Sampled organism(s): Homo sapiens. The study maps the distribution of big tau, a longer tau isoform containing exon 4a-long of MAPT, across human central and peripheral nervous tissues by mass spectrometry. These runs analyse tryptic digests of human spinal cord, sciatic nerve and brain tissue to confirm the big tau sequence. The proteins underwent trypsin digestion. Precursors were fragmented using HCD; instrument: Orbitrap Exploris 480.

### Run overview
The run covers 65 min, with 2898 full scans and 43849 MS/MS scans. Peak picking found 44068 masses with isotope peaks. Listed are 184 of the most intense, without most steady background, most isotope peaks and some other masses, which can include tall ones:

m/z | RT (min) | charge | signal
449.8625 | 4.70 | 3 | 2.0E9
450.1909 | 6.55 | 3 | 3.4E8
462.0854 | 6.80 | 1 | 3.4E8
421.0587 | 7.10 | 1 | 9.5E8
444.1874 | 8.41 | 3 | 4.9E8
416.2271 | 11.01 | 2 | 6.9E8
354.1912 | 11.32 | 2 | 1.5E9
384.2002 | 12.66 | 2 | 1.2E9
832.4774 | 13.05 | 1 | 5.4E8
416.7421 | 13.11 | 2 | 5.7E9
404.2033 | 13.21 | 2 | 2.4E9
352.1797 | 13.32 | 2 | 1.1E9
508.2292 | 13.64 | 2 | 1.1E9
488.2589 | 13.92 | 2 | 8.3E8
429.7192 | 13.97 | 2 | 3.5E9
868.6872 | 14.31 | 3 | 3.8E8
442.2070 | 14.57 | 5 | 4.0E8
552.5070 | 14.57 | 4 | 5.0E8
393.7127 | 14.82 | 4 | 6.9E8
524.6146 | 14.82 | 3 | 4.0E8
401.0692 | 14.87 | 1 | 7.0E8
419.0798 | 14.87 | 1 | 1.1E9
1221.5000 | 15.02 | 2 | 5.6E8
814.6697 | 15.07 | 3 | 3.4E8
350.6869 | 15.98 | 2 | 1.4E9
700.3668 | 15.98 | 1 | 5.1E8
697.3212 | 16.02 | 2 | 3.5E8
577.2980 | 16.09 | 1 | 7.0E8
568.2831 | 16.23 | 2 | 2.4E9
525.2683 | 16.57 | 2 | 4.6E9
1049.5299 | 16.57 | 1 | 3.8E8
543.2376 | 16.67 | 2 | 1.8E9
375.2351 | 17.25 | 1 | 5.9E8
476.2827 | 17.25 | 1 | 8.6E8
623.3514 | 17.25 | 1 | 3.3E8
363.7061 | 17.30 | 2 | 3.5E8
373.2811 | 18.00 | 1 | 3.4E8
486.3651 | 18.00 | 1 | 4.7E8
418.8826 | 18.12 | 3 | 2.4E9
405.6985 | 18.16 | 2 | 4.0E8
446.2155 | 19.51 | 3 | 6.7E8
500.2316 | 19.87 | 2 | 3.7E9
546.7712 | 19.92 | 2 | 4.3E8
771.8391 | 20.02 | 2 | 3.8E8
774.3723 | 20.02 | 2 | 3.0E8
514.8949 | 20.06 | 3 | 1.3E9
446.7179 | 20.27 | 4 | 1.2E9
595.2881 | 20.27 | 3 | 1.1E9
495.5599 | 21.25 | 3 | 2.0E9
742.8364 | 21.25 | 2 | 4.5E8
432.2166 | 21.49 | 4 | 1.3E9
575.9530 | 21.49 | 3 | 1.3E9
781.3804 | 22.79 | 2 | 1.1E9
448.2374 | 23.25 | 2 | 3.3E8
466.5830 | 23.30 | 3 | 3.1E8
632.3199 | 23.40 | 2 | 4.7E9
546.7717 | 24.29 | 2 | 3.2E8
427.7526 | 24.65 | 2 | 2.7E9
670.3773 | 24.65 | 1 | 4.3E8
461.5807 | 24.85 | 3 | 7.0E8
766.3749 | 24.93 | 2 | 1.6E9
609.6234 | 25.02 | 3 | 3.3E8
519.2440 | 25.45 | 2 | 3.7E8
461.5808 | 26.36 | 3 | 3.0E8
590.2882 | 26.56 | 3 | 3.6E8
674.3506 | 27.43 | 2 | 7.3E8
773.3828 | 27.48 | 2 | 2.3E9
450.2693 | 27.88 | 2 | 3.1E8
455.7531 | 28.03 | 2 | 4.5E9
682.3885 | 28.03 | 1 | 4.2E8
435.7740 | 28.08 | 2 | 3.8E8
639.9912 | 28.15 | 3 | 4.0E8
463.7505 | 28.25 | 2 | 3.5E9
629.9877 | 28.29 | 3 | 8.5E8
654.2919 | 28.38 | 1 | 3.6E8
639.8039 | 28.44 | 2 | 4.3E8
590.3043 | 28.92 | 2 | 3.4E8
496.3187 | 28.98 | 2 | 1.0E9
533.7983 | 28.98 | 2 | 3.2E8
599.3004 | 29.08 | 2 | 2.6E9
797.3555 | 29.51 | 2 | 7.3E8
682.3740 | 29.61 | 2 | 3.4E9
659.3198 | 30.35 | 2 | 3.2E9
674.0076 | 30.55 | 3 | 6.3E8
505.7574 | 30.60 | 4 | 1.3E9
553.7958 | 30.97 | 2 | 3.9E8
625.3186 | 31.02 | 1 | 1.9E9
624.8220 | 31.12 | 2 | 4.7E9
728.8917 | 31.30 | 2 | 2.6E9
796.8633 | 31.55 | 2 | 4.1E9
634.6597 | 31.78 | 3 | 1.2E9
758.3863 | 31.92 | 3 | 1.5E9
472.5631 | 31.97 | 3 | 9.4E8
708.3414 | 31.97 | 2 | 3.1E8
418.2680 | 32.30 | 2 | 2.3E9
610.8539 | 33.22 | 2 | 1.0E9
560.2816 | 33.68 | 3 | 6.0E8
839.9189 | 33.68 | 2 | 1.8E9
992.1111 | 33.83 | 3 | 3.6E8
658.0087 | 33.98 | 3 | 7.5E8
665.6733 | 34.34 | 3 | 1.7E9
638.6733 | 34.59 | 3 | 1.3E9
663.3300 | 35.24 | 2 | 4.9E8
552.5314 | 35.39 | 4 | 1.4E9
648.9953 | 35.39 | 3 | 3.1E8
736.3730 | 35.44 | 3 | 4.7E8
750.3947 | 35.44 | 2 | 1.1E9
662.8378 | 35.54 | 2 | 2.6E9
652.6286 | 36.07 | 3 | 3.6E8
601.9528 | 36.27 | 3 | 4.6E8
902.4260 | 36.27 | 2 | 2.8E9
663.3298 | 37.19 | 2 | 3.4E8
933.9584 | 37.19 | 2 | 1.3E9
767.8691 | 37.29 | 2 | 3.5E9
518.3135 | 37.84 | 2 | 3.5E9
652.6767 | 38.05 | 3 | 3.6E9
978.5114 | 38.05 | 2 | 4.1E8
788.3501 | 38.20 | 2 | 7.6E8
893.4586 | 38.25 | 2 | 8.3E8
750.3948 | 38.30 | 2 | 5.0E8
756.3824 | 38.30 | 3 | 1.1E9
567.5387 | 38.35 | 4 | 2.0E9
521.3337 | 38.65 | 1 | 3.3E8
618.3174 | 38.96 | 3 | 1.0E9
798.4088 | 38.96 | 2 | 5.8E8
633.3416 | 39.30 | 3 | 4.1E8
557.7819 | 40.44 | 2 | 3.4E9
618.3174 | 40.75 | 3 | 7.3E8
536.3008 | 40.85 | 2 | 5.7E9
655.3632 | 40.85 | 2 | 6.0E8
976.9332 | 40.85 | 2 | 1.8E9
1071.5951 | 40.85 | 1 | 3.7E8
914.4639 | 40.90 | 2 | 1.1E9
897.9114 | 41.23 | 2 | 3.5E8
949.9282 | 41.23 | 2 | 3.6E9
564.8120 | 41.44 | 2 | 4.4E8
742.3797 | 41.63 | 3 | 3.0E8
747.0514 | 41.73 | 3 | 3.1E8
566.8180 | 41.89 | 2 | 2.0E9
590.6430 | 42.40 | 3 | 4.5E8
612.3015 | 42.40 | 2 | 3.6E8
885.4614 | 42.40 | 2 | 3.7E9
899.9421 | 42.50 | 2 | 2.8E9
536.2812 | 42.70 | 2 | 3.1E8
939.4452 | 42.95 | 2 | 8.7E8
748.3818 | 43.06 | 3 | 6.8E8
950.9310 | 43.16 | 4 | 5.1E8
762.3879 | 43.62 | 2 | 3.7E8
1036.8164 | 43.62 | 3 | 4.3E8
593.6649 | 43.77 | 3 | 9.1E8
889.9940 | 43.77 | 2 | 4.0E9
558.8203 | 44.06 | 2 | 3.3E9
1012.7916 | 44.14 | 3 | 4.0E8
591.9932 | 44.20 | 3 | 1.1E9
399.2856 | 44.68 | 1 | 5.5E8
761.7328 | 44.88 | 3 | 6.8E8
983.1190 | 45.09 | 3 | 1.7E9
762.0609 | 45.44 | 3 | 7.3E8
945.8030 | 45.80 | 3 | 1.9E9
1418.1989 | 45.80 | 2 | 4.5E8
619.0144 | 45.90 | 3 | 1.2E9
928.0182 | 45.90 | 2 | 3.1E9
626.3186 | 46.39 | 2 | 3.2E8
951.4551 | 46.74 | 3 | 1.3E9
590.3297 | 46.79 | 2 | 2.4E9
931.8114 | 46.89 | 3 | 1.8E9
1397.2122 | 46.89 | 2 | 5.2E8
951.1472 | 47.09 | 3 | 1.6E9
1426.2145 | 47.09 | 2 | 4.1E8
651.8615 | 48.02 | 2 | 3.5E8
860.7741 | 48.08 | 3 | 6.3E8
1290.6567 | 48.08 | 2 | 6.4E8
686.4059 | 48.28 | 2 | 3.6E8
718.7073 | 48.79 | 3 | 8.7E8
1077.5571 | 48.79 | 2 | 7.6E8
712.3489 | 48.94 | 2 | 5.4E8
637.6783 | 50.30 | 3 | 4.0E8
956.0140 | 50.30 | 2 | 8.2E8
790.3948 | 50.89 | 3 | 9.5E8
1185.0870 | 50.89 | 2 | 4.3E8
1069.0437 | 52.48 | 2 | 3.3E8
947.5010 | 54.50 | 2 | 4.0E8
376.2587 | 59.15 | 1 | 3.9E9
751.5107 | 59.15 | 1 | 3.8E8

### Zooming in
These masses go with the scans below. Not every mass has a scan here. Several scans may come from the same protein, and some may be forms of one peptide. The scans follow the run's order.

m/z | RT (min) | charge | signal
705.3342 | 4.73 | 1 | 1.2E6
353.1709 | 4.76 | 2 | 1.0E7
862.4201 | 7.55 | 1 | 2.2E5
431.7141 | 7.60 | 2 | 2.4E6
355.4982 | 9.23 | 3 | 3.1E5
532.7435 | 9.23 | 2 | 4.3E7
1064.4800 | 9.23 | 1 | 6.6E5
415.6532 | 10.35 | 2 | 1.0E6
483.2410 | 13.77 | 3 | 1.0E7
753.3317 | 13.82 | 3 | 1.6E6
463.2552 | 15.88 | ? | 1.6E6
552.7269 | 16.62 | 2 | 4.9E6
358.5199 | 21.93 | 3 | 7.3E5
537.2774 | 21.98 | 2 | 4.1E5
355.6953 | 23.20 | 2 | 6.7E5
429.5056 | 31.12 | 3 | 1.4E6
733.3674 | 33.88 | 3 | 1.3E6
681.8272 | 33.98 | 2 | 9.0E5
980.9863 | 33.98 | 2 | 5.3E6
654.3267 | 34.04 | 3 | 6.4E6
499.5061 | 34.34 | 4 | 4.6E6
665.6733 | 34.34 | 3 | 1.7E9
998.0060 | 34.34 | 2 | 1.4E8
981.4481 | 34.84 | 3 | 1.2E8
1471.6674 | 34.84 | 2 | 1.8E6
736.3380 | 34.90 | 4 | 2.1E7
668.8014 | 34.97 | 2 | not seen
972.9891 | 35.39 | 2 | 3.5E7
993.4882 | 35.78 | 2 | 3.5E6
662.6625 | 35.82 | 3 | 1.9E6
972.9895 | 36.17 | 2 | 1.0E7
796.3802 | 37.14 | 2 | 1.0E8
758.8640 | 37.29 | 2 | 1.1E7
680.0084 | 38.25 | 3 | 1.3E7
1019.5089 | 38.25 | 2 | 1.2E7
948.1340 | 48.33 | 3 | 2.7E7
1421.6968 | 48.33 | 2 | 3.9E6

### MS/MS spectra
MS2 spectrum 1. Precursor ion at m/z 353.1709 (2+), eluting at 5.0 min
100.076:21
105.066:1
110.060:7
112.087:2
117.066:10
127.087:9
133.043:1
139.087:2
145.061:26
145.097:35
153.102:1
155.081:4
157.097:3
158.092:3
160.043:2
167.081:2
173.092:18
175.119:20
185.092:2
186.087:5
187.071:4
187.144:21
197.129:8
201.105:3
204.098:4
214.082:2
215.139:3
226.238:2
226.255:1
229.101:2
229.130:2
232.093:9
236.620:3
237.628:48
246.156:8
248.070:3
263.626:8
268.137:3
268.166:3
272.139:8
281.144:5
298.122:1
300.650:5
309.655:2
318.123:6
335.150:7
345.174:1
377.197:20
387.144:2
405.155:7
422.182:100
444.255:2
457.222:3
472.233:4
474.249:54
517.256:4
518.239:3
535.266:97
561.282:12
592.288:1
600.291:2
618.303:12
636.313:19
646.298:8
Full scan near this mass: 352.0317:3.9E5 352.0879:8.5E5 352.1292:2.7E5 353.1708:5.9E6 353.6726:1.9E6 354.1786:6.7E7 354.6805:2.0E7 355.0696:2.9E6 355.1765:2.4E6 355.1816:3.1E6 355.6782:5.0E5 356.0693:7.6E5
Peaks accounted for: 175.119 y1 | 246.156 y2 | 377.197 y3 | 474.249 y4 | 237.628 y4++ | 561.282 y5 | 281.144 y5++ | 618.303 y6 | 309.655 y6++ | 145.061 b2 | 232.093 b3 | 158.092 y1-NH3 | 229.130 y2-NH3 | 457.222 y4-NH3 | 272.139 y5-H2O++ | 600.291 y6-H2O | 300.650 y6-H2O++ | 214.082 b3-H2O | 117.066 a2 | 204.098 a3 | 112.087 immonium R-NH3
Potential peptides: {"SGSPMAR": "firm, 99%"}
From: Myelin basic protein (MBP, P02686)

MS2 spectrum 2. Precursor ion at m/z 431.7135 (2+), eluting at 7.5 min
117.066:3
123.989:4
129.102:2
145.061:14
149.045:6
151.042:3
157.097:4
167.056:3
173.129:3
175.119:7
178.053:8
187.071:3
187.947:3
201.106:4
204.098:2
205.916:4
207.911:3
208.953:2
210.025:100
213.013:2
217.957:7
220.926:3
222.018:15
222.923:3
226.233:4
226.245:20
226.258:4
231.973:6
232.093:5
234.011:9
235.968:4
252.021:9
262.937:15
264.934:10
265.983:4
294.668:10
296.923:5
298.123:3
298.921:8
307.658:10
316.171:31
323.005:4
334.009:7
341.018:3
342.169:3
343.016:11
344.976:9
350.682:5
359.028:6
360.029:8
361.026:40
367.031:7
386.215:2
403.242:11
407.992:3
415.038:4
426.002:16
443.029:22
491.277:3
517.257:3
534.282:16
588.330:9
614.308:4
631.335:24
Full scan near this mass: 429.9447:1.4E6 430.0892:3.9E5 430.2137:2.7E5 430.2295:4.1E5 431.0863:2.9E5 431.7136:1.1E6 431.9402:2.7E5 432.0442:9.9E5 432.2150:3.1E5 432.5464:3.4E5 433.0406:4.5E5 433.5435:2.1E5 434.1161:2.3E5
Compared with scan 1, this peptide measures about 157.09 Da heavier. Shared peaks include that scan's b2, b3 and y1. Moved by the same mass, divided by the ion's charge: that scan's y2 to 403.242 (y3 here), y3 to 534.282 (y4 here), y4 to 631.335 (y5 here), y4++ to 316.171 (y5++ here).
Peaks accounted for: 175.119 y1 | 403.242 y3 | 534.282 y4 | 631.335 y5 | 316.171 y5++ | 145.061 b2 | 232.093 b3 | 386.215 y3-NH3 | 517.257 y4-NH3 | 614.308 y5-NH3 | 307.658 y5-NH3++ | 350.682 y6-H2O++ | 117.066 a2 | 204.098 a3
Potential peptides: {"SGSPMAR[Deamidated]R": "good, 90%"}
From: Myelin basic protein (MBP, P02686)

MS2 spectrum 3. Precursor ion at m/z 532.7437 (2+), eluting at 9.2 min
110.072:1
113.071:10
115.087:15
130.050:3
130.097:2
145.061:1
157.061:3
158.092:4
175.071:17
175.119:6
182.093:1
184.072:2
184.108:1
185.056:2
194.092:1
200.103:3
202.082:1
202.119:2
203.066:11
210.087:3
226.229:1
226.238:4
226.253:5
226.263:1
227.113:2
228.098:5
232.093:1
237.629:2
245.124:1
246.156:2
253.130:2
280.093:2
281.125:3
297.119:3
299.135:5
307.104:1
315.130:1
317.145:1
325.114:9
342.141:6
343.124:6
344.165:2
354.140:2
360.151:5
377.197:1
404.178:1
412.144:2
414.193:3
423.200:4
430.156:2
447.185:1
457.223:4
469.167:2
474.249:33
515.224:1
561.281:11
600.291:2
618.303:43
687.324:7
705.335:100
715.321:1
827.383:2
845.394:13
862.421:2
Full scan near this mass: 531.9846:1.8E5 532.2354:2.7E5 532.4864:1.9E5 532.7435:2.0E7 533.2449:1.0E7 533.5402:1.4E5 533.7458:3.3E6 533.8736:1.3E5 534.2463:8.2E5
Relative to scan 1, the neutral mass is about 359.15 Da heavier. The peaks in common include scan 1's y1, y2, y3, y4, y5 and y6.
Peaks accounted for: 175.119 y1 | 246.156 y2 | 377.197 y3 | 474.249 y4 | 561.281 y5 | 618.303 y6 | 705.335 y7 | 862.421 y8 | 203.066 b2 | 360.151 b3 | 447.185 b4 | 158.092 y1-NH3 | 457.223 y4-NH3 | 600.291 y6-H2O | 687.324 y7-H2O | 344.165 y7-H2O++ | 845.394 y8-NH3 | 423.200 y8-NH3++ | 185.056 b2-H2O | 342.141 b3-H2O | 343.124 b3-NH3 | 430.156 b4-NH3 | 175.071 a2 | 145.061 internal SG | 227.113 internal SR[Deamidated]-H2O | 232.093 internal SGS | 245.124 internal SR[Deamidated]
Potential peptides: {"DSR[Deamidated]SGSPMAR": "good, 90%"}
From: Myelin basic protein (MBP, P02686)

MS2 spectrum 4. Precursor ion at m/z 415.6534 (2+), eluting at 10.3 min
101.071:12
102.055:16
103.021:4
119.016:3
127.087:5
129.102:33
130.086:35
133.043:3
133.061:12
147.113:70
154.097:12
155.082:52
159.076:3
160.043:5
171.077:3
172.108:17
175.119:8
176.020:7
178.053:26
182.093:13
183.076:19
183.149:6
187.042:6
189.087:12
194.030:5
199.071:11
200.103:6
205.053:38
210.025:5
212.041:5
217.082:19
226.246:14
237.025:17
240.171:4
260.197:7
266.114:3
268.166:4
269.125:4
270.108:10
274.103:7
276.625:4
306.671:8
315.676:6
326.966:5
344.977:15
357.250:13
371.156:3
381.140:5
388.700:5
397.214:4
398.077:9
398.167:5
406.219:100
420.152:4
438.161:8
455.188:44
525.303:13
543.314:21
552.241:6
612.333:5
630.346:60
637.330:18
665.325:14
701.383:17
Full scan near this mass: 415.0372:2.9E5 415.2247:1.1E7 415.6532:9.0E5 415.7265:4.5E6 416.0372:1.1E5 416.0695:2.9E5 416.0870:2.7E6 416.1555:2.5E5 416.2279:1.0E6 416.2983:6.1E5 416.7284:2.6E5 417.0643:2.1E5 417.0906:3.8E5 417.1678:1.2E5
Peaks accounted for: nothing assigned
Potential peptides: not identified

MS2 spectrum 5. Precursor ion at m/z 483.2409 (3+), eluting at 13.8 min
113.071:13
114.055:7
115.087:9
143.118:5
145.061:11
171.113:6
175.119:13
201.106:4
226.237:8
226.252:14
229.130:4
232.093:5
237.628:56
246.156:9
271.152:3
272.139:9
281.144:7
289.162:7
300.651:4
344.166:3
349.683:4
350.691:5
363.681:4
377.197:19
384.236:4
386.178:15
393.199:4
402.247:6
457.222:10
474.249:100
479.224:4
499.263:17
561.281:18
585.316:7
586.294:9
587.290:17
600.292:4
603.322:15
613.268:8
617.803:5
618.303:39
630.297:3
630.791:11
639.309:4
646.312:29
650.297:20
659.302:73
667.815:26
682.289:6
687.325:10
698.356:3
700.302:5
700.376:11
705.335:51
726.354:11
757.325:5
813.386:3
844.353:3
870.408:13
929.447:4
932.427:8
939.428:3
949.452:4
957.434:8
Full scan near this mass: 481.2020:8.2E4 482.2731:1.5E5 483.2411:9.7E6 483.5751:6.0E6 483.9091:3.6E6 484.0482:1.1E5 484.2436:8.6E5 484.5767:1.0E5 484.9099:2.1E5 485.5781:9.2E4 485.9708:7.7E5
Relative to scan 3, the neutral mass is about 383.23 Da heavier. The peaks in common include that scan's y1, y2, y3, y4, y5, y6 and y7. Moved by the same mass: that scan's b2 to 586.294 (b6 here).
Peaks accounted for: 175.119 y1 | 246.156 y2 | 377.197 y3 | 474.249 y4 | 237.628 y4++ | 561.281 y5 | 281.144 y5++ | 618.303 y6 | 705.335 y7 | 949.452 y9 | 639.309 y12++ | 667.815 y13++ | 171.113 b2 | 384.236 b4 | 499.263 b5 | 586.294 b6 | 229.130 y2-NH3 | 457.222 y4-NH3 | 272.139 y5-H2O++ | 600.292 y6-H2O | 300.651 y6-H2O++ | 687.325 y7-H2O | 344.166 y7-H2O++ | 932.427 y9-NH3 | 630.297 y12-H2O++ | 630.791 y12-NH3++ | 659.302 y13-NH3++ | 726.354 b7-NH3 | 363.681 b7-NH3++ | 813.386 b8-NH3 | 870.408 b9-NH3 | 957.434 b10-NH3 | 479.224 b10-NH3++ | 143.118 a2 | 145.061 internal SG | 232.093 internal SGS | 271.152 internal GGR | 386.178 internal GGRD
Potential peptides: {"LGGRDSR[Deamidated]SGSPMAR": "good, 90%"}
From: Myelin basic protein (MBP, P02686)

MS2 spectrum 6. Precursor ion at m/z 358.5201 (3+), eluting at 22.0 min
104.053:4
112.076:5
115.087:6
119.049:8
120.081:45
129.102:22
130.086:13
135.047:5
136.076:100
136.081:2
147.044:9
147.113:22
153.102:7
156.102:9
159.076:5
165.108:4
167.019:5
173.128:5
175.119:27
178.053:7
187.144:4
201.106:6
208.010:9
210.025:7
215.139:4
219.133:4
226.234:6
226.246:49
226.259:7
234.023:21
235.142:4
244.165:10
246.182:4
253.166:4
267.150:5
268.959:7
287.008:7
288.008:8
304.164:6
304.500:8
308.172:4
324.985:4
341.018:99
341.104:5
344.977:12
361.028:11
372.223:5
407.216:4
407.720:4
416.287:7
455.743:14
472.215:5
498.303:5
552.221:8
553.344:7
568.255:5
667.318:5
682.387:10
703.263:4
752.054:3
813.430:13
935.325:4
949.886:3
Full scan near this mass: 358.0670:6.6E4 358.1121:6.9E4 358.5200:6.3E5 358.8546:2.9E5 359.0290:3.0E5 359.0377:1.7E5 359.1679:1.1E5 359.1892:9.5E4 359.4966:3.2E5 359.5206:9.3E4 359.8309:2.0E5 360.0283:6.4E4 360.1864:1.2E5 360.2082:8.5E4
Peaks accounted for: 147.113 y1 | 246.182 y2 | 416.287 y4 | 553.344 y5 | 682.387 y6 | 813.430 y7 | 407.216 y7++ | 455.743 y8++ | 304.164 y8+++ | 129.102 y1-H2O | 130.086 y1-NH3 | 308.172 internal HGI | 552.221 internal PMEHG | 104.053 immonium M | 136.076 immonium Y
Potential peptides: {"YPMEHGIVK": "firm, 99%"}
From: Alpha-centractin (ACTR1A, P61163)

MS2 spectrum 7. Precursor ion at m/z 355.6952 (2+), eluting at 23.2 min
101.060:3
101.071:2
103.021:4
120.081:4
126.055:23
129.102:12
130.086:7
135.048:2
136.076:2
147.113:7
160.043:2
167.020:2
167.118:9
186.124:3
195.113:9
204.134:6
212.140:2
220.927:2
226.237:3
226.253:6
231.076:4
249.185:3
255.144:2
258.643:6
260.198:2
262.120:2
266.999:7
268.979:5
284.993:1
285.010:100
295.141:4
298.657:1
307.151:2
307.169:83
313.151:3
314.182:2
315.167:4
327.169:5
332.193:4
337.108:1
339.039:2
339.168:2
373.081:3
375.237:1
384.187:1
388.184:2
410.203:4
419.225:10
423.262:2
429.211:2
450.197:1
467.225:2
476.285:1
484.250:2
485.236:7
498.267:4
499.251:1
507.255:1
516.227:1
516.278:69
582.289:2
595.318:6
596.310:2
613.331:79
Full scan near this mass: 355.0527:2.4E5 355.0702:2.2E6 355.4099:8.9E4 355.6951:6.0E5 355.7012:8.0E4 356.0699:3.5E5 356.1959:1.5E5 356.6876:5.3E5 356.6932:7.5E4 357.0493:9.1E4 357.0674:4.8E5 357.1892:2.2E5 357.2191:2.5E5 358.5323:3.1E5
Peaks accounted for: 147.113 y1 | 204.134 y2 | 332.193 y3 | 419.225 y4 | 516.278 y5 | 258.643 y5++ | 613.331 y6 | 307.169 y6++ | 195.113 b2 | 507.255 b5 | 129.102 y1-H2O | 130.086 y1-NH3 | 186.124 y2-H2O | 314.182 y3-H2O | 315.167 y3-NH3 | 498.267 y5-H2O | 499.251 y5-NH3 | 595.318 y6-H2O | 596.310 y6-NH3 | 298.657 y6-NH3++ | 167.118 a2 | 295.141 internal PSQ-H2O | 313.151 internal PSQ | 410.203 internal PPSQ | 467.225 internal PPSQG | 101.071 immonium Q
Potential peptides: {"PPPSQGK": "firm, 99%"}
From: Myelin basic protein (MBP, P02686)

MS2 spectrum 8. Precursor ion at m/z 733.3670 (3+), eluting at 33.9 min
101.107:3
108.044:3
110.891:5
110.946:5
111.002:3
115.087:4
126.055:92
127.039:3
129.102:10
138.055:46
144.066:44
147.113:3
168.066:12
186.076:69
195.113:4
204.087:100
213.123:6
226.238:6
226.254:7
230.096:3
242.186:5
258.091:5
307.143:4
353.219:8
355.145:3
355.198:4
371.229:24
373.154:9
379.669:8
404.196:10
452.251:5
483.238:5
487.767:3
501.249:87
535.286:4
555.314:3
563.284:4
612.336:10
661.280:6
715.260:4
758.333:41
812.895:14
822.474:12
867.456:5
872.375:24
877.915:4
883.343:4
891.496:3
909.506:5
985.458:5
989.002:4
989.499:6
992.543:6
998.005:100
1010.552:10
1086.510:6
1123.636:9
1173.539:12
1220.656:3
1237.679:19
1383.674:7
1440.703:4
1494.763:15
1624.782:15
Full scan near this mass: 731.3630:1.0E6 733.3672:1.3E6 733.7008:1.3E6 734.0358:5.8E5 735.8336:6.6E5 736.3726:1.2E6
Peaks accounted for: 147.113 y1 | 307.143 y2 | 404.196 y3 | 501.249 y4 | 661.280 y5 | 758.333 y6 | 379.669 y6++ | 872.375 y7 | 985.458 y8 | 1086.510 y9 | 1173.539 y10 | 1383.674 y12 | 1440.703 y13 | 1624.782 y15 | 812.895 y15++ | 242.186 b2 | 371.229 b3 | 555.314 b5 | 612.336 b6 | 355.198 b7++ | 822.474 b8 | 909.506 b9 | 1010.552 b10 | 1123.636 b11 | 1237.679 b12 | 1494.763 b14 | 129.102 y1-H2O | 483.238 y4-H2O | 353.219 b3-H2O | 891.496 b9-H2O | 992.543 b10-H2O | 1220.656 b12-NH3 | 101.107 a1 | 138.055 oxonium HexNAc fragment | 144.066 oxonium HexNAc fragment | 168.066 oxonium HexNAc-2H2O | 186.076 oxonium HexNAc-H2O | 204.087 oxonium HexNAc | 998.005 Y0++ | 195.113 internal PP | 230.096 internal PC[Carbamidomethyl]-CO | 258.091 internal PC[Carbamidomethyl] | 355.145 internal PC[Carbamidomethyl]P | 452.251 internal PSGPI
Potential peptides: {"KLEPSGPISTINPC[Carbamidomethyl]PPC[Carbamidomethyl]K with O-linked sugar of composition HexNAc1 (+203.079 Da); the site is not settled": "good, 90%"}

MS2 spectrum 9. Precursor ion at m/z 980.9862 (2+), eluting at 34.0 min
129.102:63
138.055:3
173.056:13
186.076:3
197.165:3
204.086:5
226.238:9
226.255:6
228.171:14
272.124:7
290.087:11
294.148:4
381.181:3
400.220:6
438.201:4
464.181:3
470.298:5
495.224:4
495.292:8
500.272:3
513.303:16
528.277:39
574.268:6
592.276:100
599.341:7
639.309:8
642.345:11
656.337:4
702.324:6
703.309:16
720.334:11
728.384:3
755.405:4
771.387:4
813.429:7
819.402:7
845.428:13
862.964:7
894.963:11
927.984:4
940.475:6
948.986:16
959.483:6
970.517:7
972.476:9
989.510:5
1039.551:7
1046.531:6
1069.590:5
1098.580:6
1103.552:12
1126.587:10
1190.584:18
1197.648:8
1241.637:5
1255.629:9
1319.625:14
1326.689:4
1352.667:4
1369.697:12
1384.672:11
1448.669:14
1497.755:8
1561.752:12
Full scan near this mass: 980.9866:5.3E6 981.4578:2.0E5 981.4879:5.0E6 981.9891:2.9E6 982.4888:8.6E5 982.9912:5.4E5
Peaks accounted for: 294.148 y2 | 381.181 y3 | 438.201 y4 | 495.224 y5 | 592.276 y6 | 720.334 y7 | 819.402 y8 | 989.510 y10 | 1046.531 y11 | 1103.552 y12 | 1190.584 y13 | 1319.625 y14 | 1448.669 y15 | 1561.752 y16 | 845.428 y17++ | 894.963 y18++ | 173.056 b1 | 272.124 b2 | 400.220 b3 | 513.303 b4 | 642.345 b5 | 771.387 b6 | 1241.637 b12 | 1369.697 b13 | 129.102 y1-H2O | 528.277 y6-CH4SO | 574.268 y6-H2O | 656.337 y7-CH4SO | 702.324 y7-H2O | 703.309 y7-NH3 | 755.405 y8-CH4SO | 1039.551 y12-CH4SO | 1126.587 y13-CH4SO | 1255.629 y14-CH4SO | 1384.672 y15-CH4SO | 1497.755 y16-CH4SO | 813.429 y17-CH4SO++ | 862.964 y18-CH4SO++ | 495.292 b4-H2O | 1352.667 b13-NH3 | 948.986 precursor-CH4SO++ | 228.171 internal VK | 470.298 internal VKLE | 500.272 internal KLEE
Potential peptides: {"[Carbamyl]-EVKLEESGGGLVQPGGSM[Oxidation]K": "good, 90%"}

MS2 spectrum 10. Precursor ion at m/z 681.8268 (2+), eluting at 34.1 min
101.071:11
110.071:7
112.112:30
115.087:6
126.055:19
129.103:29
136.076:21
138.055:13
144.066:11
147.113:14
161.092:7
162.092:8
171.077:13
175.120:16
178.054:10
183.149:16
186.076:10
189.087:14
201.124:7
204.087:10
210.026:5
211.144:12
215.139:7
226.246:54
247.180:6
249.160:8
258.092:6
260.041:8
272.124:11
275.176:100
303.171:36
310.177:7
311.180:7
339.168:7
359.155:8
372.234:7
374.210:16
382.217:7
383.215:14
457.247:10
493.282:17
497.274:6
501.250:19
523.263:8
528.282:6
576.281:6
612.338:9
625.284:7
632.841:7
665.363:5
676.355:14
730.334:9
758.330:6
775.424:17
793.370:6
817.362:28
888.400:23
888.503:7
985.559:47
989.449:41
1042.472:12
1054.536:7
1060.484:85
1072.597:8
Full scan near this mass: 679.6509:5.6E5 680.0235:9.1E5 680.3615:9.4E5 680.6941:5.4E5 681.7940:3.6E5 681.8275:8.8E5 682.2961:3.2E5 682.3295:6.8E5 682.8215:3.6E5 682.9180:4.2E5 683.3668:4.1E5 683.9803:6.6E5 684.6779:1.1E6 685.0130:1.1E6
Peaks accounted for: 175.120 y1 | 383.215 y3 | 730.334 y6 | 817.362 y7 | 888.400 y8 | 989.449 y9 | 1060.484 y10 | 303.171 b2 | 374.210 b3 | 1042.472 y10-H2O | 457.247 b4-H2O | 528.282 b5-H2O | 162.092 a1 | 275.176 a2 | 161.092 internal ST-CO | 171.077 internal ST-H2O | 189.087 internal ST | 110.071 immonium H | 136.076 immonium Y
Potential peptides: {"[Delta:H(2)C(2)]-YLATASTMDHAR": "fair, 75%"}
From: Myelin basic protein (MBP, P02686), if the peptide is right

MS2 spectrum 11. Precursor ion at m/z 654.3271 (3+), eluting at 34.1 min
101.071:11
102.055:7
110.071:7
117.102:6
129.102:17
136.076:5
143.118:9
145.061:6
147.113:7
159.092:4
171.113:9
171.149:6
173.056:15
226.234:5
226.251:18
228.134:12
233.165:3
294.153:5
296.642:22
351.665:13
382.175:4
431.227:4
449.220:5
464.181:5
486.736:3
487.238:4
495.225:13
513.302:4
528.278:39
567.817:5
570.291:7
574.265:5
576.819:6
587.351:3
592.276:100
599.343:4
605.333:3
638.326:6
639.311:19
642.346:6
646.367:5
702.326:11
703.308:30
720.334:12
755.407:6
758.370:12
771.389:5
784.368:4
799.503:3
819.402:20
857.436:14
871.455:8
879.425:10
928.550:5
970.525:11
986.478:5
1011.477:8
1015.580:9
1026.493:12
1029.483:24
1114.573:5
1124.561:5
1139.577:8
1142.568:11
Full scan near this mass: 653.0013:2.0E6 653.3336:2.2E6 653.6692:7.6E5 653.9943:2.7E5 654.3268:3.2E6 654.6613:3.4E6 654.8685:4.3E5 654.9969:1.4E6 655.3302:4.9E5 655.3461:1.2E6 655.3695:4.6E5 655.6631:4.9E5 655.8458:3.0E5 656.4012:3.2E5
The same neutral mass as scan 9, at another charge and at about the same time. Recurring here: scan 9's b1, b4, b5, b6, y5, y6, y7 and y8.
Peaks accounted for: 147.113 y1 | 495.225 y5 | 592.276 y6 | 296.642 y6++ | 720.334 y7 | 819.402 y8 | 173.056 b1 | 513.302 b4 | 642.346 b5 | 771.389 b6 | 486.736 b9++ | 1029.483 b10 | 1142.568 b11 | 129.102 y1-H2O | 431.227 y5-CH4SO | 528.278 y6-CH4SO | 574.265 y6-H2O | 702.326 y7-H2O | 703.308 y7-NH3 | 351.665 y7-H2O++ | 755.407 y8-CH4SO | 449.220 b8-H2O++ | 1011.477 b10-H2O | 1124.561 b11-H2O | 145.061 a1 | 1114.573 a11 | 143.118 internal GL-CO | 171.113 internal GL | 228.134 internal VQ | 101.071 immonium Q | 102.055 immonium E | 487.238 b9++ iso1
Potential peptides: {"[Carbamyl]-EVKLEESGGGLVQPGGSM[Oxidation]K": "fair, 80%", "[Carbamyl]-EVKLEESGGGLVQP[Oxidation]GGSMK": "speculative, 5%"}

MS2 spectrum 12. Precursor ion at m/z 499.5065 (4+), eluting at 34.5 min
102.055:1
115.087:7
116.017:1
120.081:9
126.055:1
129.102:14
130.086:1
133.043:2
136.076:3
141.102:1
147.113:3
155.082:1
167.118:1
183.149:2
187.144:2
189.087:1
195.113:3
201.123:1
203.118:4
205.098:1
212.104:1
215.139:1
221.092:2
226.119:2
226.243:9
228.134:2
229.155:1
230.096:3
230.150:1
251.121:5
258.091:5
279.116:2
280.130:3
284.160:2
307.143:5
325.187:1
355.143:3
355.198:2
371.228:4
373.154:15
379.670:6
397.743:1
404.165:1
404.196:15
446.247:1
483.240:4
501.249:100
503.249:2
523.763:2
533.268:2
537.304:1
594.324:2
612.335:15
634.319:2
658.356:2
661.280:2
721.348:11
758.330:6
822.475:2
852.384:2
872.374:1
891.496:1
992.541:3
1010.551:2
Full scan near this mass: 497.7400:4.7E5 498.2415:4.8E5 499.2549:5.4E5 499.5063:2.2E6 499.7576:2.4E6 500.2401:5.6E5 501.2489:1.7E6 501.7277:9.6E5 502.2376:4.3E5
Peaks accounted for: 147.113 y1 | 307.143 y2 | 404.196 y3 | 501.249 y4 | 661.280 y5 | 758.330 y6 | 379.670 y6++ | 872.374 y7 | 371.228 b3 | 612.335 b6 | 355.198 b7++ | 822.475 b8 | 1010.551 b10 | 129.102 y1-H2O | 130.086 y1-NH3 | 483.240 y4-H2O | 537.304 b5-H2O | 594.324 b6-H2O | 891.496 b9-H2O | 446.247 b9-H2O++ | 992.541 b10-H2O | 155.082 internal GP | 167.118 internal PP-CO | 187.144 internal TI-CO | 189.087 internal ST | 195.113 internal PP | 201.123 internal IS | 212.104 internal NP | 215.139 internal TI | 228.134 internal IN | 230.096 internal PC[Carbamidomethyl]-CO | 258.091 internal PC[Carbamidomethyl] | 325.187 internal INP | 355.143 internal PC[Carbamidomethyl]P | 102.055 immonium E | 133.043 immonium C(cam)
Potential peptides: {"KLEPSGPISTINPC[Carbamidomethyl]PPC[Carbamidomethyl]K": "firm, 99%"}

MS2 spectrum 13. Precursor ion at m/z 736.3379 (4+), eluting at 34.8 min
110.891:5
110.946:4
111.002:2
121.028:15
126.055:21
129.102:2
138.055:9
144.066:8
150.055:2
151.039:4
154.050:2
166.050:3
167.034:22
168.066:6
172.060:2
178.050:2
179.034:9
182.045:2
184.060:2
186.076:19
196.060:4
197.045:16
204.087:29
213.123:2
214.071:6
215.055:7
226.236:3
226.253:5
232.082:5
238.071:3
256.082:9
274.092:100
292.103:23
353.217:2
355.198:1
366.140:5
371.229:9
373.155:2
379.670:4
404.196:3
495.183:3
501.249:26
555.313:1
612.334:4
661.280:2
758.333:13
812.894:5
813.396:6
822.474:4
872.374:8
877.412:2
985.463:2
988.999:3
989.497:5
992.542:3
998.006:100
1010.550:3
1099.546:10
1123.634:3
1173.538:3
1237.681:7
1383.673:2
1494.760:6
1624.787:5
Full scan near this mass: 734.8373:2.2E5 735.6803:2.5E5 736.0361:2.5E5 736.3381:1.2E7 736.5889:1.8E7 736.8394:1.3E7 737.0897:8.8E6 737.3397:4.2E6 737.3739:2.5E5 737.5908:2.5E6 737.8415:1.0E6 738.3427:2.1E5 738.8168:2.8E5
Peaks accounted for: 404.196 y3 | 501.249 y4 | 661.280 y5 | 758.333 y6 | 379.670 y6++ | 872.374 y7 | 985.463 y8 | 1173.538 y10 | 1383.673 y12 | 1624.787 y15 | 812.894 y15++ | 877.412 y16++ | 371.229 b3 | 555.313 b5 | 612.334 b6 | 355.198 b7++ | 822.474 b8 | 1010.550 b10 | 1123.634 b11 | 1237.681 b12 | 1494.760 b14 | 129.102 y1-H2O | 353.217 b3-H2O | 992.542 b10-H2O | 138.055 oxonium HexNAc fragment | 144.066 oxonium HexNAc fragment | 168.066 oxonium HexNAc-2H2O | 186.076 oxonium HexNAc-H2O | 204.087 oxonium HexNAc | 274.092 oxonium NeuAc-H2O | 292.103 oxonium NeuAc | 366.140 oxonium HexHexNAc | 998.006 Y0++ | 1099.546 Y1++ | 813.396 y15++ iso1
Potential peptides: {"KLEPSGPISTINPC[Carbamidomethyl]PPC[Carbamidomethyl]K with O-linked sugar of composition HexNAc1Hex1NeuAc2 (+947.323 Da); the site is not settled": "good, 90%"}

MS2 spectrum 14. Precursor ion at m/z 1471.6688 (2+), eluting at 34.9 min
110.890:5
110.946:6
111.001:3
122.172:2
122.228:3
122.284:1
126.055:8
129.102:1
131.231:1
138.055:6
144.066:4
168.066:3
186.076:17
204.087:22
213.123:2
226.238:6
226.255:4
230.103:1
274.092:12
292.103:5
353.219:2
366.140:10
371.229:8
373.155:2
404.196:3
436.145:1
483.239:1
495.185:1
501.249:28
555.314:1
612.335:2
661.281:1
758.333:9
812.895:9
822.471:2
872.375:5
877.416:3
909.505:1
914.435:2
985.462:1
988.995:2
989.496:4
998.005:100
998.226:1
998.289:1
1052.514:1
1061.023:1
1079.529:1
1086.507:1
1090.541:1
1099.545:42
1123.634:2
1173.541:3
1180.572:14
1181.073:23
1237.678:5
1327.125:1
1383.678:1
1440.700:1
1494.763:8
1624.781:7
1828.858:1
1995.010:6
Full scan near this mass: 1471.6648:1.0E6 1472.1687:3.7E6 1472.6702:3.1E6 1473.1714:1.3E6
Peaks accounted for: 404.196 y3 | 501.249 y4 | 661.281 y5 | 758.333 y6 | 872.375 y7 | 985.462 y8 | 1086.507 y9 | 1173.541 y10 | 1383.678 y12 | 1440.700 y13 | 1624.781 y15 | 812.895 y15++ | 877.416 y16++ | 371.229 b3 | 555.314 b5 | 612.335 b6 | 822.471 b8 | 909.505 b9 | 1123.634 b11 | 1237.678 b12 | 1494.763 b14 | 129.102 y1-H2O | 483.239 y4-H2O | 353.219 b3-H2O | 138.055 oxonium HexNAc fragment | 144.066 oxonium HexNAc fragment | 168.066 oxonium HexNAc-2H2O | 186.076 oxonium HexNAc-H2O | 204.087 oxonium HexNAc | 274.092 oxonium NeuAc-H2O | 292.103 oxonium NeuAc | 366.140 oxonium HexHexNAc | 998.005 Y0++ | 1099.545 Y1++ | 1995.010 Y0
Potential peptides: {"KLEPSGPISTINPC[Carbamidomethyl]PPC[Carbamidomethyl]K plus O-linked sugar of composition HexNAc1Hex1NeuAc2 (+947.323 Da), site not determined": "good, 90%"}

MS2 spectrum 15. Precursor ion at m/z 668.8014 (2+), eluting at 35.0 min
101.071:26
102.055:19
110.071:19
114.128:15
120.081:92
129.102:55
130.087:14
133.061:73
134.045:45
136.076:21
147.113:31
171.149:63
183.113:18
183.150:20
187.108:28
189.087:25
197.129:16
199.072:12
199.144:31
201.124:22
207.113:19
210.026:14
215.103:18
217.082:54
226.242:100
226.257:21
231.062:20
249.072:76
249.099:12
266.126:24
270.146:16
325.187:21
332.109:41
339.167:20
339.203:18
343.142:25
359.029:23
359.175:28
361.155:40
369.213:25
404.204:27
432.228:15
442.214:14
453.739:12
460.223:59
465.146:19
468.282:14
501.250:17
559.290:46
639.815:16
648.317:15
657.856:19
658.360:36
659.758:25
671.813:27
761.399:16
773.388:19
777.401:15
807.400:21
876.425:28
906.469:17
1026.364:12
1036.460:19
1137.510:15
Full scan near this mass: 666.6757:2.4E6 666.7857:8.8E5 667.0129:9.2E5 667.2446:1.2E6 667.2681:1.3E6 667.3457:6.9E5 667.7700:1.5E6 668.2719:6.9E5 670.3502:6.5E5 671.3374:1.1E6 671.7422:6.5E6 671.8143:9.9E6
Peaks accounted for: 134.045 y1 | 249.072 y2 | 465.146 y4 | 201.124 b2 | 361.155 b3 | 460.223 b4 | 559.290 b5 | 658.360 b6 | 773.388 b7 | 231.062 y2-H2O | 183.113 b2-H2O | 343.142 b3-H2O | 442.214 b4-H2O | 432.228 a4 | 332.109 internal SED | 359.175 internal C[Carbamidomethyl]VV | 102.055 immonium E
Potential peptides: {"VTC[Carbamidomethyl]VVVDVSEDD": "firm, 99%"}

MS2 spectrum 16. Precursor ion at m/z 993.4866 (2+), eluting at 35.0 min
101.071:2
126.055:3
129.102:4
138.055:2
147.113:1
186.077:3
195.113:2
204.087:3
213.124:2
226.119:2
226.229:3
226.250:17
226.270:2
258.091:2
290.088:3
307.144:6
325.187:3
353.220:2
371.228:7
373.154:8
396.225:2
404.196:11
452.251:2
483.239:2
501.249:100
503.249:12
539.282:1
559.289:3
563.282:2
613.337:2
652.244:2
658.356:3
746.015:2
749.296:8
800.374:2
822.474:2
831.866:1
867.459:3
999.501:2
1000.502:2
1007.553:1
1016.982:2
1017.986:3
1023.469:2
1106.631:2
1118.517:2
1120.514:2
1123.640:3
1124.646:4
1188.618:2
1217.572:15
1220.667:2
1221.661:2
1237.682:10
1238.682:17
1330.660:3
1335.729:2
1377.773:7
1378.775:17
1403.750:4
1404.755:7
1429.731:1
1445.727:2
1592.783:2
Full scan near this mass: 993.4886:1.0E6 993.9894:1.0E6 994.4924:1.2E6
Compared with scan 12, the neutral mass is about 9.04 Da lighter. The peaks in common include that scan's b3, b8, y1, y2, y3 and y4. Shifted by that mass: that scan's y5 to 652.244, y6 to 749.296.
Peaks accounted for: 147.113 y1 | 307.144 y2 | 404.196 y3 | 501.249 y4 | 652.244 y5 | 749.296 y6 | 371.228 b3 | 822.474 b8 | 1123.640 b11 | 1237.682 b12 | 129.102 y1-H2O | 483.239 y4-H2O | 353.220 b3-H2O | 195.113 internal PP | 258.091 internal PC[Carbamidomethyl] | 325.187 internal INP | 452.251 internal PSGPI | 539.282 internal PSGPIS | 1124.646 b11 iso1
Potential peptides: {"KLEPSGPISTINPC[Trioxidation]PPC[Carbamidomethyl]K": "good, 90%"}

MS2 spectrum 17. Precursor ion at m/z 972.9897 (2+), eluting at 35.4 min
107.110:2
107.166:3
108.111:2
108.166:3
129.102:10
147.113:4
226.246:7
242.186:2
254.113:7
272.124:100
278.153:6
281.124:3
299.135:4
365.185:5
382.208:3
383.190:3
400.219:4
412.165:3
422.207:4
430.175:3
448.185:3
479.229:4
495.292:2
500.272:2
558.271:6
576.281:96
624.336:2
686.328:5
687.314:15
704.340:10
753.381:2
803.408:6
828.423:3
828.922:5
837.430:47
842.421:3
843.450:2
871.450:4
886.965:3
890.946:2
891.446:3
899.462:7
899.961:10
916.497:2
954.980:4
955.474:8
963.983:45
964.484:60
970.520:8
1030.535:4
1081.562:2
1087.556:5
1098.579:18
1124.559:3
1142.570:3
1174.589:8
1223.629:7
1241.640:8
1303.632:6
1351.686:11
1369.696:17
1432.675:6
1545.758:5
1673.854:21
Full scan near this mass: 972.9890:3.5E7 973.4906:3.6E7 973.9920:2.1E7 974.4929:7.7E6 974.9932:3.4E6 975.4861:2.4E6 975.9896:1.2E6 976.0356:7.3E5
Against scan 9, the neutral mass is about 15.99 Da lighter. The peaks in common include that scan's b2, b3, b12 and b13. Moved by the same mass: scan 9's y2 to 278.153, y3 to 365.185, y4 to 422.207, y5 to 479.229, y6 to 576.281.
Peaks accounted for: 147.113 y1 | 278.153 y2 | 365.185 y3 | 422.207 y4 | 479.229 y5 | 576.281 y6 | 704.340 y7 | 803.408 y8 | 916.497 y9 | 1030.535 y11 | 1087.556 y12 | 1174.589 y13 | 1303.632 y14 | 1432.675 y15 | 1545.758 y16 | 1673.854 y17 | 837.430 y17++ | 886.965 y18++ | 272.124 b2 | 400.219 b3 | 1142.570 b11 | 1241.640 b12 | 1369.696 b13 | 129.102 y1-H2O | 558.271 y6-H2O | 686.328 y7-H2O | 687.314 y7-NH3 | 899.462 y9-NH3 | 828.423 y17-H2O++ | 828.922 y17-NH3++ | 254.113 b2-H2O | 382.208 b3-H2O | 383.190 b3-NH3 | 495.292 b4-H2O | 624.336 b5-H2O | 753.381 b6-H2O | 1124.559 b11-H2O | 1223.629 b12-H2O | 1351.686 b13-H2O | 963.983 precursor-H2O++ | 964.484 precursor-NH3++ | 242.186 internal KL | 299.135 internal PGGS | 430.175 internal PGGSM | 500.272 internal KLEE
Potential peptides: {"[Carbamyl]-EVKLEESGGGLVQPGGSMK": "fair, 80%"}

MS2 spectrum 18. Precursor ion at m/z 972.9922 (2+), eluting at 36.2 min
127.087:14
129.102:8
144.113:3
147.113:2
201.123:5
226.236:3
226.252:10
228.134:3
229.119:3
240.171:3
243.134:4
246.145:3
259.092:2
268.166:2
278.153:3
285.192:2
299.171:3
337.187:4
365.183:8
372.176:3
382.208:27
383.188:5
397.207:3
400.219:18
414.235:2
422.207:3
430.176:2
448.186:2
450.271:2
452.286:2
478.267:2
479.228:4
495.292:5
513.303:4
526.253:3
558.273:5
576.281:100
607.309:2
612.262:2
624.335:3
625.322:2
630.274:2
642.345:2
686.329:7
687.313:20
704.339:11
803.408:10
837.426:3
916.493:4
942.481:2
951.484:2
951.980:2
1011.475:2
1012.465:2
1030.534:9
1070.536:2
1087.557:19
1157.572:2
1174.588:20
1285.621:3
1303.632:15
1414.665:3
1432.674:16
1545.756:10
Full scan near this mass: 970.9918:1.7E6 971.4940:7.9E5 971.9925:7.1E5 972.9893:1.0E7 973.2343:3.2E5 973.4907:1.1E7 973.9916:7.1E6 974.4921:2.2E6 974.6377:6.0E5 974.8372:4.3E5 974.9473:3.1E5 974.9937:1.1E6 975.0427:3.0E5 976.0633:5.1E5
Against scan 9, the neutral mass is about 15.99 Da lighter. Recurring here: that scan's b3, b4 and b5. Moved by the same mass: that scan's y2 to 278.153, y4 to 422.207, y5 to 479.228, y6 to 576.281, y7 to 704.339.
Peaks accounted for: 147.113 y1 | 278.153 y2 | 365.183 y3 | 422.207 y4 | 479.228 y5 | 576.281 y6 | 704.339 y7 | 803.408 y8 | 916.493 y9 | 1030.534 y11 | 1087.557 y12 | 1174.588 y13 | 1303.632 y14 | 1432.674 y15 | 1545.756 y16 | 229.119 b2 | 400.219 b3 | 513.303 b4 | 642.345 b5 | 129.102 y1-H2O | 558.273 y6-H2O | 686.329 y7-H2O | 687.313 y7-NH3 | 1070.536 y12-NH3 | 1157.572 y13-NH3 | 1285.621 y14-H2O | 1414.665 y15-H2O | 382.208 b3-H2O | 495.292 b4-H2O | 624.335 b5-H2O | 625.322 b5-NH3 | 1011.475 b10-H2O | 1012.465 b10-NH3 | 201.123 a2 | 228.134 internal VQ | 243.134 internal LE | 259.092 internal EE | 285.192 internal K[Carbamyl]L | 372.176 internal LEE | 414.235 internal K[Carbamyl]LE | 430.176 internal PGGSM
Potential peptides: {"EVK[Carbamyl]LEESGGGLVQPGGSMK": "good, 90%"}

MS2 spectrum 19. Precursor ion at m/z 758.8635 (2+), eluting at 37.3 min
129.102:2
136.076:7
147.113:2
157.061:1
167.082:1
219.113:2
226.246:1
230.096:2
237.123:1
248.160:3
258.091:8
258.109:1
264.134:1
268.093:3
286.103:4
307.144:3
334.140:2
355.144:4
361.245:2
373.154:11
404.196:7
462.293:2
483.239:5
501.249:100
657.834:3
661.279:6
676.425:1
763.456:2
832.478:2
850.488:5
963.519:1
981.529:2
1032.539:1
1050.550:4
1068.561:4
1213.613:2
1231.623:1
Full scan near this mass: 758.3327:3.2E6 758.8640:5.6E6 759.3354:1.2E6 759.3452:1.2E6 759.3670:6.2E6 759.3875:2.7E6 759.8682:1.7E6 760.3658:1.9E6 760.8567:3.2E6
Peaks accounted for: 147.113 y1 | 248.160 y2 | 361.245 y3 | 462.293 y4 | 676.425 y6 | 763.456 y7 | 850.488 y8 | 981.529 y9 | 1068.561 y10 | 1231.623 y11 | 657.834 y12++ | 286.103 b3 | 129.102 y1-H2O | 832.478 y8-H2O | 963.519 y9-H2O | 1050.550 y10-H2O | 1213.613 y11-H2O | 268.093 b3-H2O | 258.109 a3 | 334.140 internal ST[Dehydrated]Y | 136.076 immonium Y
Potential peptides: {"DST[Dehydrated]YSMSSTLTLTK": "fair, 70%", "D[Dehydrated]STYSMSSTLTLTK": "speculative, 10%", "DS[Dehydrated]TYSMSSTLTLTK": "speculative, 10%"}

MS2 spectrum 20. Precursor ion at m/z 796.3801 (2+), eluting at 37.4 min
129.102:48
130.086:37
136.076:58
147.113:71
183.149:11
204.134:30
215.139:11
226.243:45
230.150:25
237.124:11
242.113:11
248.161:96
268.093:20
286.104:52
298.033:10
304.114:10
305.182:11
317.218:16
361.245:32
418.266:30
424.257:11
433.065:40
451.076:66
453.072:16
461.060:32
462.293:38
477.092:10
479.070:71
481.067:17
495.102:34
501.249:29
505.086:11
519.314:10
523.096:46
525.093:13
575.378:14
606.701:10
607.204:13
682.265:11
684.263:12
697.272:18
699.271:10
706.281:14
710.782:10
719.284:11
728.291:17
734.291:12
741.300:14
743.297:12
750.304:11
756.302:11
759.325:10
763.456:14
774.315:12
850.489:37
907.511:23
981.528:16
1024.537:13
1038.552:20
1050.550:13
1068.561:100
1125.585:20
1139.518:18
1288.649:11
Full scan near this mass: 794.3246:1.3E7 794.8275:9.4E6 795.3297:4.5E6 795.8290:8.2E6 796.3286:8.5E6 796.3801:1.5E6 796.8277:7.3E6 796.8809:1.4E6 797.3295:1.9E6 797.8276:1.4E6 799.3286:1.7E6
Peaks accounted for: 147.113 y1 | 248.161 y2 | 361.245 y3 | 462.293 y4 | 575.378 y5 | 763.456 y7 | 850.489 y8 | 1038.552 y9 | 1125.585 y10 | 1288.649 y11 | 304.114 b3 | 129.102 y1-H2O | 130.086 y1-NH3 | 230.150 y2-H2O | 286.104 b3-H2O | 136.076 immonium Y
Potential peptides: {"DSTYSM[Carbamidomethyl]SSTLTLTK": "fair, 65%"}

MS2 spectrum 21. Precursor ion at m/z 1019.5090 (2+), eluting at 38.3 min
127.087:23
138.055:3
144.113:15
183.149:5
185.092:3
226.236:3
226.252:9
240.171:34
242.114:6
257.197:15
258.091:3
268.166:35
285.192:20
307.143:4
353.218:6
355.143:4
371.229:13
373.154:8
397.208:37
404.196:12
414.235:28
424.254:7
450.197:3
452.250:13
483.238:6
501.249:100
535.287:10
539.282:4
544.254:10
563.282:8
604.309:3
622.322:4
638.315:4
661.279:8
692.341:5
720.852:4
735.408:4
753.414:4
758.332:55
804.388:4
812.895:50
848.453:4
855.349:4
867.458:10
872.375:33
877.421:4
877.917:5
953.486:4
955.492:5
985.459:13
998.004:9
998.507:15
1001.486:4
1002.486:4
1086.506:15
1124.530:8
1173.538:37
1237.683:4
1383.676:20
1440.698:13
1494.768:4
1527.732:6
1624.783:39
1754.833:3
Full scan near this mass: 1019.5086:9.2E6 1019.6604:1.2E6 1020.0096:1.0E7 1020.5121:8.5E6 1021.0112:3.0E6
Against scan 12, the neutral mass is about 43.01 Da heavier. Shared peaks include that scan's y2, y3, y4, y5, y6 and y7. Shifted by that mass: scan 12's b3 to 414.235.
Peaks accounted for: 307.143 y2 | 404.196 y3 | 501.249 y4 | 661.279 y5 | 758.332 y6 | 872.375 y7 | 985.459 y8 | 1086.506 y9 | 1173.538 y10 | 1383.676 y12 | 692.341 y12++ | 1440.698 y13 | 720.852 y13++ | 1527.732 y14 | 1624.783 y15 | 812.895 y15++ | 877.421 y16++ | 285.192 b2 | 414.235 b3 | 483.238 y4-H2O | 855.349 y7-NH3 | 804.388 y15-NH3++ | 268.166 b2-NH3 | 397.208 b3-NH3 | 638.315 b6-NH3 | 848.453 b8-NH3 | 144.113 a1 | 257.197 a2 | 185.092 internal PS | 242.114 internal PSG | 258.091 internal PC[Carbamidomethyl] | 355.143 internal PC[Carbamidomethyl]P | 452.250 internal PSGPI | 539.282 internal PSGPIS | 877.917 y16++ iso1
Potential peptides: {"K[Carbamyl]LEPSGPISTINPC[Carbamidomethyl]PPC[Carbamidomethyl]K": "good, 90%"}

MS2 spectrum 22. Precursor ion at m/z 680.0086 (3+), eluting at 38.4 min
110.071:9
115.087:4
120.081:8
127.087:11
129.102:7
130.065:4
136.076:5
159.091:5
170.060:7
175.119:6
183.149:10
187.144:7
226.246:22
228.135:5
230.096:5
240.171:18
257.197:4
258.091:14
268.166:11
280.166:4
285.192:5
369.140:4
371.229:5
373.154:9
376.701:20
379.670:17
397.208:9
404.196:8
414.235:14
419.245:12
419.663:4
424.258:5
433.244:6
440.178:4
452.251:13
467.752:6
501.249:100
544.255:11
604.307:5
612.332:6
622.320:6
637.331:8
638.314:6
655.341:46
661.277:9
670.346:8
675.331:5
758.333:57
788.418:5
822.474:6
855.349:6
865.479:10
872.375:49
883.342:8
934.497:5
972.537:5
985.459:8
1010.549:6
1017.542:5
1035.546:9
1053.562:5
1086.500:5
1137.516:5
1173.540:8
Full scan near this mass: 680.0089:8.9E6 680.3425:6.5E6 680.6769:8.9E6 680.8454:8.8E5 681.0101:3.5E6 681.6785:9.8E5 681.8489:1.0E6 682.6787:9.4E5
The same neutral mass as scan 21, in a different charge state and at about the same time. A modification may sit on another residue here, which would move the fragments between the two sites. The peaks in common include scan 21's y3, y4, y5, y6, y7, y8, y9 and y10.
Peaks accounted for: 404.196 y3 | 501.249 y4 | 661.277 y5 | 758.333 y6 | 379.670 y6++ | 872.375 y7 | 985.459 y8 | 1086.500 y9 | 1173.540 y10 | 285.192 b2 | 414.235 b3 | 655.341 b6 | 376.701 b7++ | 865.479 b8 | 433.244 b8++ | 1053.562 b10 | 129.102 y1-H2O | 855.349 y7-NH3 | 268.166 b2-NH3 | 397.208 b3-NH3 | 637.331 b6-H2O | 638.314 b6-NH3 | 934.497 b9-H2O | 467.752 b9-H2O++ | 1035.546 b10-H2O | 257.197 a2 | 228.135 internal IN | 230.096 internal PC[Carbamidomethyl]-CO | 258.091 internal PC[Carbamidomethyl] | 452.251 internal PSGPI
Potential peptides: {"[Carbamyl]-KLEPSGPISTINPC[Carbamidomethyl]PPC[Carbamidomethyl]K": "fair, 75%", "K[Carbamyl]LEPSGPISTINPC[Carbamidomethyl]PPC[Carbamidomethyl]K": "speculative, 5%"}

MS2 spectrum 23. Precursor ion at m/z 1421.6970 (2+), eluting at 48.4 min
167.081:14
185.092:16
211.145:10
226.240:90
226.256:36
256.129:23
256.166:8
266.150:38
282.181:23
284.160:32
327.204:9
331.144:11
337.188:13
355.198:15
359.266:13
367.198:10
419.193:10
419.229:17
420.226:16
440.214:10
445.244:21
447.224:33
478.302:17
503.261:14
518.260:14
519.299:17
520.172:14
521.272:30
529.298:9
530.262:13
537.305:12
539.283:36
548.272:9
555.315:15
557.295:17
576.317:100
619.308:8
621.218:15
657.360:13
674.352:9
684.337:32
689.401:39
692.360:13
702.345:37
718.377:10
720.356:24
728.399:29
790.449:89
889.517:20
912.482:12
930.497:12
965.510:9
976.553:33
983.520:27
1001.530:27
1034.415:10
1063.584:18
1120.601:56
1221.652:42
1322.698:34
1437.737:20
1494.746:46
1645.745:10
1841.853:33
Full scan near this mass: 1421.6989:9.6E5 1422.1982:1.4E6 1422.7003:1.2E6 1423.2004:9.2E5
Peaks accounted for: 359.266 y3 | 519.299 y4 | 576.317 y5 | 689.401 y6 | 790.449 y7 | 889.517 y8 | 976.553 y9 | 1063.584 y10 | 1120.601 y11 | 1221.652 y12 | 1322.698 y13 | 1437.737 y14 | 1494.746 y15 | 1645.745 y16 | 1841.853 y18 | 557.295 b6 | 720.356 b7 | 930.497 b9 | 1001.530 b10 | 185.092 b2-H2O | 256.129 b3-H2O | 440.214 b5-H2O | 539.283 b6-H2O | 702.345 b7-H2O | 912.482 b9-H2O | 983.520 b10-H2O | 529.298 a6 | 692.360 a7 | 211.145 internal PL | 266.150 internal PSV-H2O | 282.181 internal PLA | 284.160 internal PSV | 331.144 internal LGC[Carbamidomethyl] | 355.198 internal APSV | 445.244 internal YPLA | 447.224 internal PSVY | 478.302 internal PLAPV | 520.172 internal PVC[Trioxidation]GD | 621.218 internal PVC[Trioxidation]GDT | 657.360 internal PSVYPL
Potential peptides: {"TTAPSVYPLAPVC[Trioxidation]GDTTGSSVTLGC[Carbamidomethyl]LVK": "good, 90%"}

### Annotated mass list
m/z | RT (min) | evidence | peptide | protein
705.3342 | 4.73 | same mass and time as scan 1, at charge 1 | SGSPMAR | MBP
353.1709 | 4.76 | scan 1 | SGSPMAR | MBP
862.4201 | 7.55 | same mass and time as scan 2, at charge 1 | SGSPMAR[Deamidated]R | MBP
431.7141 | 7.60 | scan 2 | SGSPMAR[Deamidated]R | MBP
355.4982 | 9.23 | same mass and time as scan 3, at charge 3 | DSR[Deamidated]SGSPMAR | MBP
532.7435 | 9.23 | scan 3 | DSR[Deamidated]SGSPMAR | MBP
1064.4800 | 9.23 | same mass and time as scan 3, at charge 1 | DSR[Deamidated]SGSPMAR | MBP
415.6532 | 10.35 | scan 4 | unlabelled | -
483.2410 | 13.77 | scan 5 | LGGRDSR[Deamidated]SGSPMAR | MBP
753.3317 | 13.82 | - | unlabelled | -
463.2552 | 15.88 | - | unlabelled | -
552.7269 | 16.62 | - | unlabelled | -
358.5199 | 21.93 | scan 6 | YPMEHGIVK | ACTR1A
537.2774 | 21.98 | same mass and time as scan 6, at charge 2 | YPMEHGIVK | ACTR1A
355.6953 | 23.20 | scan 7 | PPPSQGK | MBP
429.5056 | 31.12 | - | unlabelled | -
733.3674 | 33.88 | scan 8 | KLEPSGPISTINPC[Carbamidomethyl]PPC[Carbamidomethyl]K with O-linked sugar of composition HexNAc1 (+203.079 Da) (unlocalised) | -
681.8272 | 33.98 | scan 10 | [Delta:H(2)C(2)]-YLATASTMDHAR (uncertain) | MBP, if the peptide is right
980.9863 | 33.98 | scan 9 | [Carbamyl]-EVKLEESGGGLVQPGGSM[Oxidation]K | -
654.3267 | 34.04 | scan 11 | [Carbamyl]-EVKLEESGGGLVQPGGSM[Oxidation]K (site uncertain) | -
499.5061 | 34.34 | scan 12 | KLEPSGPISTINPC[Carbamidomethyl]PPC[Carbamidomethyl]K | -
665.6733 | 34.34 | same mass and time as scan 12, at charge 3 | KLEPSGPISTINPC[Carbamidomethyl]PPC[Carbamidomethyl]K | -
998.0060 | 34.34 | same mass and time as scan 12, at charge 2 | KLEPSGPISTINPC[Carbamidomethyl]PPC[Carbamidomethyl]K | -
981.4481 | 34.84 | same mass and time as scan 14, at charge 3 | KLEPSGPISTINPC[Carbamidomethyl]PPC[Carbamidomethyl]K and O-linked sugar of composition HexNAc1Hex1NeuAc2 (+947.323 Da), position not fixed by the fragments | -
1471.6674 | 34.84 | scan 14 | KLEPSGPISTINPC[Carbamidomethyl]PPC[Carbamidomethyl]K plus O-linked sugar of composition HexNAc1Hex1NeuAc2 (+947.323 Da), site not determined | -
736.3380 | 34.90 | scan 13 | KLEPSGPISTINPC[Carbamidomethyl]PPC[Carbamidomethyl]K plus O-linked sugar of composition HexNAc1Hex1NeuAc2 (+947.323 Da), site not determined | -
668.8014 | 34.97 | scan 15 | VTC[Carbamidomethyl]VVVDVSEDD | -
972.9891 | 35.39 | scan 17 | [Carbamyl]-EVKLEESGGGLVQPGGSMK (uncertain) | -
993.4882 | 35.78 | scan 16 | KLEPSGPISTINPC[Trioxidation]PPC[Carbamidomethyl]K | -
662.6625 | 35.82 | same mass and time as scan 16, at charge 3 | KLEPSGPISTINPC[Trioxidation]PPC[Carbamidomethyl]K | -
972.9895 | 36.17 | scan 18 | EVK[Carbamyl]LEESGGGLVQPGGSMK | -
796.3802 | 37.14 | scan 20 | DSTYSM[Carbamidomethyl]SSTLTLTK (uncertain) | -
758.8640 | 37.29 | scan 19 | DST[Dehydrated]YSMSSTLTLTK (site uncertain) | -
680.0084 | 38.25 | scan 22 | [Carbamyl]-KLEPSGPISTINPC[Carbamidomethyl]PPC[Carbamidomethyl]K (uncertain) | -
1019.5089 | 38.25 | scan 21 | K[Carbamyl]LEPSGPISTINPC[Carbamidomethyl]PPC[Carbamidomethyl]K | -
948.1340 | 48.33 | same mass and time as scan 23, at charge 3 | TTAPSVYPLAPVC[Trioxidation]GDTTGSSVTLGC[Carbamidomethyl]LVK | -
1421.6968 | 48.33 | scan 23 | TTAPSVYPLAPVC[Trioxidation]GDTTGSSVTLGC[Carbamidomethyl]LVK | -

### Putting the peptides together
- Scans 1, 2, 3, 5 and 7: 5 peptides of Myelin basic protein (MBP, P02686). These scans cover residues 233-239 and 290-304 of its 304 residues. Scan 10 may belong here too.